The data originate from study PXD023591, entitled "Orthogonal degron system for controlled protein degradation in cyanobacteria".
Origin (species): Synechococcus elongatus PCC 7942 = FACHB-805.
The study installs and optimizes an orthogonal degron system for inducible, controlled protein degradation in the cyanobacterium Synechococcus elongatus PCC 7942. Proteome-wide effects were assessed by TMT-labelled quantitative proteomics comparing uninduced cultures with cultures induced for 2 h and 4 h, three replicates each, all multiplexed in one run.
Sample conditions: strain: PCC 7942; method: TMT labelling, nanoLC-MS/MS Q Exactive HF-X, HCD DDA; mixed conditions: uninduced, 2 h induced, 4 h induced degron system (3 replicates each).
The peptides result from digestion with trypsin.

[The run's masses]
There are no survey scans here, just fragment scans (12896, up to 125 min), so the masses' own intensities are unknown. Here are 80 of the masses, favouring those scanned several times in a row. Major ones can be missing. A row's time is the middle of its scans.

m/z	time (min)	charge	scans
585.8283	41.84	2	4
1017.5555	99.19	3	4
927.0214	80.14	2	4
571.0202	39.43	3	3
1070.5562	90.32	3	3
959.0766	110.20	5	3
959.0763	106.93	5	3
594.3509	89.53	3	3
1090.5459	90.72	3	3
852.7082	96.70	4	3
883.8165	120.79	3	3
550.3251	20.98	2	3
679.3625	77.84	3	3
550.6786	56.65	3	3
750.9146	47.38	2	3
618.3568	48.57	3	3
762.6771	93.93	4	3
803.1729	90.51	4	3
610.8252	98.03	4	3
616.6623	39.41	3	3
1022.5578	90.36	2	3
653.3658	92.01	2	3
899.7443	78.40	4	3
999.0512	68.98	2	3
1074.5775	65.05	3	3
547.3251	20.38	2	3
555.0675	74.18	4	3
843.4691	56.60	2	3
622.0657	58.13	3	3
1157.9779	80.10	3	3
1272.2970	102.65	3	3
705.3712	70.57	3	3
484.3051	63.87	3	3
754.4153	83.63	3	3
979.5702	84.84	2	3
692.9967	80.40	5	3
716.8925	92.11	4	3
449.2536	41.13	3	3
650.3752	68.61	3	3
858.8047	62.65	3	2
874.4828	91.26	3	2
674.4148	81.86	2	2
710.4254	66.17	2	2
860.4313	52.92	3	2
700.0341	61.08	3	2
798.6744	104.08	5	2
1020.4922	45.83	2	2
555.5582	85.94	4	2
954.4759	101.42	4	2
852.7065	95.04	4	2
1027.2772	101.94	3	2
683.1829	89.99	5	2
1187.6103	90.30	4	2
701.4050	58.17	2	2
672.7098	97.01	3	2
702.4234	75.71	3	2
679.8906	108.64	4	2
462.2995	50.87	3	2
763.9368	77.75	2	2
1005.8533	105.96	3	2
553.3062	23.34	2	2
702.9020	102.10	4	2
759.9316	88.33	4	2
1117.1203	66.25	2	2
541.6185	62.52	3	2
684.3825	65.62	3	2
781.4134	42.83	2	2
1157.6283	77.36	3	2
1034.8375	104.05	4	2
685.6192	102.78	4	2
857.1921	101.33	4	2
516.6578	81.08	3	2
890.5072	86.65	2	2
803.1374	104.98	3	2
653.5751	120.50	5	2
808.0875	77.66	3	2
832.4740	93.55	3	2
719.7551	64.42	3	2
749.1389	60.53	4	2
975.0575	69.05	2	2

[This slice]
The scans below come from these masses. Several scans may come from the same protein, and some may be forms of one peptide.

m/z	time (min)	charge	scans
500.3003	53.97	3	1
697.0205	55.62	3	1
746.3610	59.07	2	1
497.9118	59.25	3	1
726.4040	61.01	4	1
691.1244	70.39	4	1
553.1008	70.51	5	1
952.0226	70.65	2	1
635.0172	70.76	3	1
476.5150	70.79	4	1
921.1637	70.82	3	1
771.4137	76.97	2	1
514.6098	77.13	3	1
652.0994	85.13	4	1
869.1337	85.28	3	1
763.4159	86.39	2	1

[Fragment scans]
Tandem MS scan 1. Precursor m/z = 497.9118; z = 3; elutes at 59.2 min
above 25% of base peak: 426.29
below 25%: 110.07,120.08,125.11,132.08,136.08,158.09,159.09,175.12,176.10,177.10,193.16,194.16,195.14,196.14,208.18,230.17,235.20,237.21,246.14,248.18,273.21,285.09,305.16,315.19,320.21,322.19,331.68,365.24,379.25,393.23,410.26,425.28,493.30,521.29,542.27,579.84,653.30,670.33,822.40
Candidate: (tmt)-YQWDQGYFR - very strong
Source protein: Photosystem II CP47 reaction center protein (psbB, P31094)
Marked peaks:
mz,ion
175.12,y1
322.19,y2
542.27,y4
670.33,y5
393.23,b1
521.29,b2
822.40,b4
158.09,y1-NH3
305.16,y2-NH3
653.30,y5-NH3
365.24,a1
493.30,a2
120.08,immonium F
136.08,immonium Y
159.09,immonium W
230.17,whole tag

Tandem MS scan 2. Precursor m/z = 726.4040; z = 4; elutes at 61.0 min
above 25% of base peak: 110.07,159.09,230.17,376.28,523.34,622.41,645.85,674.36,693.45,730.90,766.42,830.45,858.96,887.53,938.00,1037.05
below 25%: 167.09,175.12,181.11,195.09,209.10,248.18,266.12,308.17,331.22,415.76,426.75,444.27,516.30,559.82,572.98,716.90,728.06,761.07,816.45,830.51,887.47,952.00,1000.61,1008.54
Candidate: (tmt)-TGQMNK(tmt)GDGIAQGWLGHAVFK(tmt) - very strong
Source protein: Photosystem II CP47 reaction center protein (psbB, P31094)
Marked peaks:
mz,ion
376.28,y1
523.34,y2
622.41,y3
693.45,y4
830.51,y5
415.76,y5^2
887.53,y6
444.27,y6^2
1000.61,y7
331.22,b1
516.30,b3
559.82,b6^2
645.85,b8^2
674.36,b9^2
730.90,b10^2
766.42,b11^2
830.45,b12^2
858.96,b13^2
952.00,b14^2
1008.54,b15^2
1037.05,b16^2
761.07,b18^3
167.09,GH-CO internal
181.11,HA-CO internal
195.09,GH internal
209.10,HA internal
266.12,GHA internal
308.17,LGH internal
110.07,immonium H
159.09,immonium W
230.17,whole tag

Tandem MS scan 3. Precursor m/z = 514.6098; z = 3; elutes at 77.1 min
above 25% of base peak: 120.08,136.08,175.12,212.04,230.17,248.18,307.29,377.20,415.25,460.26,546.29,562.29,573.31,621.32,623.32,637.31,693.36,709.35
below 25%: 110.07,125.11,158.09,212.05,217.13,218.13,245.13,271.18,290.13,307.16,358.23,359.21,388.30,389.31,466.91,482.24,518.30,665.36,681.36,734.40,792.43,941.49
Candidate: (tmt)-QGM(ox)FVLPFMAR - moderate / (tmt)-QGMFVLPFM(ox)AR - very weak
The fragments leave the site open.
Source protein: Photosystem II CP47 reaction center protein (psbB, P31094)
Marked peaks, assuming the first:
mz,ion
175.12,y1
621.32,y5
734.40,y6
358.23,b1
415.25,b2
562.29,b3
709.35,b4
158.09,y1-NH3
681.36,a4
120.08,immonium F
230.17,whole tag

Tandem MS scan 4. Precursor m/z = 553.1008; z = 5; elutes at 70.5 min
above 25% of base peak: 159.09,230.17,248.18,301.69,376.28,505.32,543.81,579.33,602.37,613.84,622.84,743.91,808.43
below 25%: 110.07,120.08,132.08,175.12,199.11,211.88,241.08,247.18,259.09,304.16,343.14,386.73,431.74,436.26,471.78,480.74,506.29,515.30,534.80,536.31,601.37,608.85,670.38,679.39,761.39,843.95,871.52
Candidate: (tmt)-RVDTAVASGASLEEAWSSIPEK(tmt) - very strong
Source protein: Photosystem II CP47 reaction center protein (psbB, P31094)
Marked peaks:
mz,ion
376.28,y1
505.32,y2
602.37,y3
301.69,y3^2
386.73,b5^2
871.52,b6
436.26,b6^2
471.78,b7^2
515.30,b8^2
543.81,b9^2
579.33,b10^2
622.84,b11^2
679.39,b12^2
743.91,b13^2
808.43,b14^2
843.95,b15^2
506.29,b8-H2O^2
534.80,b9-H2O^2
613.84,b11-H2O^2
670.38,b12-H2O^2
241.08,EE-H2O internal
259.09,EE internal
159.09,immonium W
230.17,whole tag

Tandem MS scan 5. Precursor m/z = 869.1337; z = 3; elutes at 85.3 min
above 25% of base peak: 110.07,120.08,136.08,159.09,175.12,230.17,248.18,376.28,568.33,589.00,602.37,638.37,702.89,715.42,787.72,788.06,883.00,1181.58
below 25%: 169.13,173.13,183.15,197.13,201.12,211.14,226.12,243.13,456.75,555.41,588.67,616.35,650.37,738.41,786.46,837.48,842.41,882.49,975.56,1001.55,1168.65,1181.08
Compared with scan 4, the neutral mass is about 156.09 Da lighter. Shared peaks include that scan's y1 and y3. Shifted by that mass: scan 4's b6 to 715.42 (b5 here).
Candidate: (tmt)-VDTAVASGASLEEAWSSIPEK(tmt) - strong
Source protein: Photosystem II CP47 reaction center protein (psbB, P31094)
Marked peaks:
mz,ion
376.28,y1
602.37,y3
616.35,b4
715.42,b5
786.46,b6
1001.55,b9
159.09,immonium W
230.17,whole tag

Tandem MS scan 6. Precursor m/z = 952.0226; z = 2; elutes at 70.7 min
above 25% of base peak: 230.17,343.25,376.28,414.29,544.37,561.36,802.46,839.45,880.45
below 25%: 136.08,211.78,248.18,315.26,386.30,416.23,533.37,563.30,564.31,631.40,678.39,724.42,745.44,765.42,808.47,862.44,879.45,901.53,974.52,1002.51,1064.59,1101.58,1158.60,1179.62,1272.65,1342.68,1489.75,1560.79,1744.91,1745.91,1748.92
Candidate: (tmt)-LAFYDYVGNSPAK(tmt) - very strong
Source protein: Photosystem II CP47 reaction center protein (psbB, P31094)
Marked peaks:
mz,ion
376.28,y1
544.37,y3
631.40,y4
745.44,y5
802.46,y6
901.53,y7
1064.59,y8
1179.62,y9
1342.68,y10
1489.75,y11
1560.79,y12
343.25,b1
414.29,b2
561.36,b3
724.42,b4
839.45,b5
1002.51,b6
1101.58,b7
1158.60,b8
1272.65,b9
315.26,a1
386.30,a2
533.37,a3
974.52,a6
136.08,immonium Y
230.17,whole tag

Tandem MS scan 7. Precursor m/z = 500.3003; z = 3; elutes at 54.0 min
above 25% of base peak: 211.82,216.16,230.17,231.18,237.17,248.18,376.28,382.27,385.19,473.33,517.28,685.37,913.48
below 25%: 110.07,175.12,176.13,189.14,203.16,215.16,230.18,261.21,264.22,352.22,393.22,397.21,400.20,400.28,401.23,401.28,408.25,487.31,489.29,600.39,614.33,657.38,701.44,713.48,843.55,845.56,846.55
Candidate: (tmt)-TGEPALDLPK(tmt) - very strong
Source protein: Photosystem II CP47 reaction center protein (psbB, P31094)
Marked peaks:
mz,ion
376.28,y1
473.33,y2
237.17,y2^2
701.44,y4
517.28,b3
614.33,b4
685.37,b5
913.48,b7
489.29,a3
657.38,a5
397.21,PALD internal
230.17,whole tag

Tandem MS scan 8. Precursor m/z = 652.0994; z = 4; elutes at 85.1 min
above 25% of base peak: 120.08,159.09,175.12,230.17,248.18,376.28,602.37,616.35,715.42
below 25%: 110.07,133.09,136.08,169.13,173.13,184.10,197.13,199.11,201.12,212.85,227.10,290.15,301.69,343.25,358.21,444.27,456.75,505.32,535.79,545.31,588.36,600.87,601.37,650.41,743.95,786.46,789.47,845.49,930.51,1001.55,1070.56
Same neutral mass as scan 5, at another charge and at about the same time. Shared peaks include scan 5's b4, b5, b6, b9, y1 and y3.
Candidate: (tmt)-VDTAVASGASLEEAWSSIPEK(tmt) - very strong
Source protein: Photosystem II CP47 reaction center protein (psbB, P31094)
Marked peaks:
mz,ion
376.28,y1
505.32,y2
602.37,y3
301.69,y3^2
444.27,b2
545.31,b3
616.35,b4
715.42,b5
786.46,b6
930.51,b8
1001.55,b9
1070.56,b10-H2O
588.36,a4
173.13,SL-CO internal
199.11,PE-CO internal
201.12,SL internal
227.10,PE internal
159.09,immonium W
230.17,whole tag

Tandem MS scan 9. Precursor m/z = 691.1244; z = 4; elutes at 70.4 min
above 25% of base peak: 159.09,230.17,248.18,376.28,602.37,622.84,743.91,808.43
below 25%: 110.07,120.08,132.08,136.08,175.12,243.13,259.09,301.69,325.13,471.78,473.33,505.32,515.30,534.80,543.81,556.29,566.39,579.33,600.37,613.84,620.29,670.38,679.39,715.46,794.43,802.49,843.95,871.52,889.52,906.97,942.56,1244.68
The same neutral mass as scan 4, in a different charge state and at about the same time. Shared peaks include that scan's b12^2, b13^2, b14^2, b15^2, y1, y2, y3 and y3^2.
Candidate: (tmt)-RVDTAVASGASLEEAWSSIPEK(tmt) - very strong
Source protein: Photosystem II CP47 reaction center protein (psbB, P31094)
Marked peaks:
mz,ion
376.28,y1
505.32,y2
602.37,y3
301.69,y3^2
715.46,y4
802.49,y5
889.52,y6
600.37,b3
871.52,b6
942.56,b7
471.78,b7^2
515.30,b8^2
543.81,b9^2
579.33,b10^2
1244.68,b11
622.84,b11^2
679.39,b12^2
743.91,b13^2
808.43,b14^2
843.95,b15^2
534.80,b9-H2O^2
613.84,b11-H2O^2
670.38,b12-H2O^2
243.13,LE internal
259.09,EE internal
159.09,immonium W
230.17,whole tag

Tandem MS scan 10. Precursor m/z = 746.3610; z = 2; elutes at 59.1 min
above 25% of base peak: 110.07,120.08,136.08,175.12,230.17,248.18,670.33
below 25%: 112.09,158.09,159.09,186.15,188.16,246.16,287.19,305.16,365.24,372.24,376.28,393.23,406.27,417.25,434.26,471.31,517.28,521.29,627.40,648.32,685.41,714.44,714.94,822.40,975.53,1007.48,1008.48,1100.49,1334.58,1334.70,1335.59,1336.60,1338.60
Same neutral mass as scan 1, in a different charge state and at about the same time. Shared peaks include that scan's b1, b2, b4, y1 and y5.
Candidate: (tmt)-YQWDQGYFR - very strong
Source protein: Photosystem II CP47 reaction center protein (psbB, P31094)
Marked peaks:
mz,ion
175.12,y1
670.33,y5
393.23,b1
521.29,b2
822.40,b4
1007.48,b6
158.09,y1-NH3
305.16,y2-NH3
365.24,a1
112.09,immonium R-NH3
120.08,immonium F
136.08,immonium Y
159.09,immonium W
230.17,whole tag
1008.48,b6 13C

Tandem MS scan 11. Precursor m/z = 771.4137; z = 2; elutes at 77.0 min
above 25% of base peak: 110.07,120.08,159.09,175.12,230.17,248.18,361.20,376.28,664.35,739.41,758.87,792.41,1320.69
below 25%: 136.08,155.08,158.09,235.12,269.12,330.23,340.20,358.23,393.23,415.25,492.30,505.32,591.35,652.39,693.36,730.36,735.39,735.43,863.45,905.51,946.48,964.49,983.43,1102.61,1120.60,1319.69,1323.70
Candidate: (tmt)-QGMFVLPFM(ox)AR - very strong
Source protein: Photosystem II CP47 reaction center protein (psbB, P31094)
Marked peaks:
mz,ion
175.12,y1
358.23,b1
415.25,b2
693.36,b4
905.51,b6
158.09,y1-NH3
1120.60,y10-CH4SO
330.23,a1
739.41,prec-CH4SO^2
120.08,immonium F
230.17,whole tag

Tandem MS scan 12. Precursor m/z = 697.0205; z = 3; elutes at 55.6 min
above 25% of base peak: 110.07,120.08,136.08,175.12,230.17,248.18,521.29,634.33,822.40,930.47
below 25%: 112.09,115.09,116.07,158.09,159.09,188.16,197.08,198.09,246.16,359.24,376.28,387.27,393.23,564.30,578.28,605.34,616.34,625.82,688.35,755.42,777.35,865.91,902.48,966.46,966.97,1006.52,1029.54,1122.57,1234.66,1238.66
Against scan 1, the neutral mass is about 597.33 Da heavier. Shared peaks include that scan's b1, b2, b4 and y1.
Candidate: (tmt)-YQWDQGYFRQEIAR - very strong
Source protein: Photosystem II CP47 reaction center protein (psbB, P31094)
Marked peaks:
mz,ion
175.12,y1
246.16,y2
359.24,y3
616.34,y5
634.33,y10^2
393.23,b1
521.29,b2
822.40,b4
865.91,b11^2
158.09,y1-NH3
755.42,y6-NH3
902.48,y7-NH3
1122.57,y9-NH3
625.82,y10-NH3^2
112.09,immonium R-NH3
120.08,immonium F
136.08,immonium Y
159.09,immonium W
230.17,whole tag

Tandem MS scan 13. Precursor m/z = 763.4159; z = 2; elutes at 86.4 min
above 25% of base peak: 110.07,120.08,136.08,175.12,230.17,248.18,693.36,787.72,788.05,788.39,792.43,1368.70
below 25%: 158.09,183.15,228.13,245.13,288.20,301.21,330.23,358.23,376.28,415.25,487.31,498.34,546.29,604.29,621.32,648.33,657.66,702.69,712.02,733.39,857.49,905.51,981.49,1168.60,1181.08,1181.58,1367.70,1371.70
Relative to scan 11, the neutral mass is about 16.00 Da lighter. Shared peaks include that scan's b1, b2, b4, b6 and y1.
Candidate: (tmt)-QGMFVLPFMAR - very strong
Source protein: Photosystem II CP47 reaction center protein (psbB, P31094)
Marked peaks:
mz,ion
175.12,y1
621.32,y5
1168.60,y10
358.23,b1
415.25,b2
546.29,b3
693.36,b4
792.43,b5
905.51,b6
158.09,y1-NH3
604.29,y5-NH3
330.23,a1
120.08,immonium F
230.17,whole tag

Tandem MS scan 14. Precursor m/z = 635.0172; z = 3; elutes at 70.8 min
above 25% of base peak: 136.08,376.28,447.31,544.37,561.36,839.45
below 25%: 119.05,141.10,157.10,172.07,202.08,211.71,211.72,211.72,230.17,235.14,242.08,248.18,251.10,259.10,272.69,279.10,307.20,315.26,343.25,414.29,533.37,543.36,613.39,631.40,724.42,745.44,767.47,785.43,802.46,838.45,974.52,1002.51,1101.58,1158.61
Same neutral mass as scan 6, in a different charge state and at about the same time. Recurring here: scan 6's b6, b7, b8, y1, y3, y4, y5 and y6.
Candidate: (tmt)-LAFYDYVGNSPAK(tmt) - very strong
Source protein: Photosystem II CP47 reaction center protein (psbB, P31094)
Marked peaks:
mz,ion
376.28,y1
447.31,y2
544.37,y3
272.69,y3^2
631.40,y4
745.44,y5
802.46,y6
343.25,b1
414.29,b2
561.36,b3
724.42,b4
839.45,b5
1002.51,b6
1101.58,b7
1158.61,b8
613.39,y4-H2O
307.20,y4-H2O^2
785.43,y6-NH3
315.26,a1
533.37,a3
974.52,a6
157.10,VG internal
172.07,GN internal
202.08,NS internal
251.10,YD-CO internal
259.10,GNS internal
279.10,YD internal
136.08,immonium Y
230.17,whole tag

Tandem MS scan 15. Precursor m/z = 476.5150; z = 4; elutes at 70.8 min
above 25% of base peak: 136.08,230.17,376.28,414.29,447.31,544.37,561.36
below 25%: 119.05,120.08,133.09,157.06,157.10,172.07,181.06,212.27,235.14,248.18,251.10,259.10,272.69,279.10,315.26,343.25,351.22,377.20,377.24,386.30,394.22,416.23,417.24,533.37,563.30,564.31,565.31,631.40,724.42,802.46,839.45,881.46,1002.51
The same neutral mass as scan 6, in a different charge state and at about the same time. Shared peaks include that scan's b3, b4, b5, b6, y1, y3, y4 and y6.
Candidate: (tmt)-LAFYDYVGNSPAK(tmt) - very strong
Source protein: Photosystem II CP47 reaction center protein (psbB, P31094)
Marked peaks:
mz,ion
376.28,y1
447.31,y2
544.37,y3
272.69,y3^2
631.40,y4
802.46,y6
343.25,b1
414.29,b2
561.36,b3
724.42,b4
839.45,b5
1002.51,b6
315.26,a1
386.30,a2
533.37,a3
157.10,VG internal
172.07,GN internal
251.10,YD-CO internal
259.10,GNS internal
279.10,YD internal
120.08,immonium F
136.08,immonium Y
230.17,whole tag

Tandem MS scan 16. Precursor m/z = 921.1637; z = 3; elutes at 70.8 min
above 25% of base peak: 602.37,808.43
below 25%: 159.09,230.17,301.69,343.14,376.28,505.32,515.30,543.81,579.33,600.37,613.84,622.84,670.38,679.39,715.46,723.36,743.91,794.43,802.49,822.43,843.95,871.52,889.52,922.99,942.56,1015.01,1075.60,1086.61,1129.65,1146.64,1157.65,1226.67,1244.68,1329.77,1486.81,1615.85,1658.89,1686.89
The same neutral mass as scan 9, at another charge and at about the same time. Shared peaks include that scan's b15^2, y1, y2, y3, y3^2, y4, y5 and y6.
Candidate: (tmt)-RVDTAVASGASLEEAWSSIPEK(tmt) - very strong
Source protein: Photosystem II CP47 reaction center protein (psbB, P31094)
Marked peaks:
mz,ion
376.28,y1
505.32,y2
602.37,y3
301.69,y3^2
715.46,y4
802.49,y5
889.52,y6
1075.60,y7
1146.64,y8
600.37,b3
871.52,b6
942.56,b7
515.30,b8^2
1086.61,b9
543.81,b9^2
1157.65,b10
579.33,b10^2
1244.68,b11
622.84,b11^2
679.39,b12^2
1486.81,b13
743.91,b13^2
1615.85,b14
808.43,b14^2
1686.89,b15
843.95,b15^2
1226.67,b11-H2O
613.84,b11-H2O^2
670.38,b12-H2O^2
1015.01,b18-H2O^2
1129.65,a10
1658.89,a15
159.09,immonium W
230.17,whole tag

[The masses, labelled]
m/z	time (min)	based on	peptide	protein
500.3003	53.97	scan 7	(tmt)-TGEPALDLPK(tmt)	psbB
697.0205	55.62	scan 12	(tmt)-YQWDQGYFRQEIAR	psbB
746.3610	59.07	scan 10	(tmt)-YQWDQGYFR	psbB
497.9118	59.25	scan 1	(tmt)-YQWDQGYFR	psbB
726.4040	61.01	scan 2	(tmt)-TGQMNK(tmt)GDGIAQGWLGHAVFK(tmt)	psbB
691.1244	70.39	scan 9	(tmt)-RVDTAVASGASLEEAWSSIPEK(tmt)	psbB
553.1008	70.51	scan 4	(tmt)-RVDTAVASGASLEEAWSSIPEK(tmt)	psbB
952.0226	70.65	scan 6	(tmt)-LAFYDYVGNSPAK(tmt)	psbB
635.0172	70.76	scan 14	(tmt)-LAFYDYVGNSPAK(tmt)	psbB
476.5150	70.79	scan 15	(tmt)-LAFYDYVGNSPAK(tmt)	psbB
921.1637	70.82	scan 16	(tmt)-RVDTAVASGASLEEAWSSIPEK(tmt)	psbB
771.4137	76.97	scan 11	(tmt)-QGMFVLPFM(ox)AR	psbB
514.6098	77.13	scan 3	(tmt)-QGM(ox)FVLPFMAR (site uncertain)	psbB
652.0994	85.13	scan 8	(tmt)-VDTAVASGASLEEAWSSIPEK(tmt)	psbB
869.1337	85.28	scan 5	(tmt)-VDTAVASGASLEEAWSSIPEK(tmt)	psbB
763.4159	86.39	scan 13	(tmt)-QGMFVLPFMAR	psbB

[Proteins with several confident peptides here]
- Scans 1, 2, 3, 4, 5, 6, 7, 8, 9, 10, 11, 12, 13, 14, 15 and 16: 8 peptides of Photosystem II CP47 reaction center protein (psbB, P31094). These scans cover residues 58-68, 128-137, 273-321 and 327-347 of its 508 residues.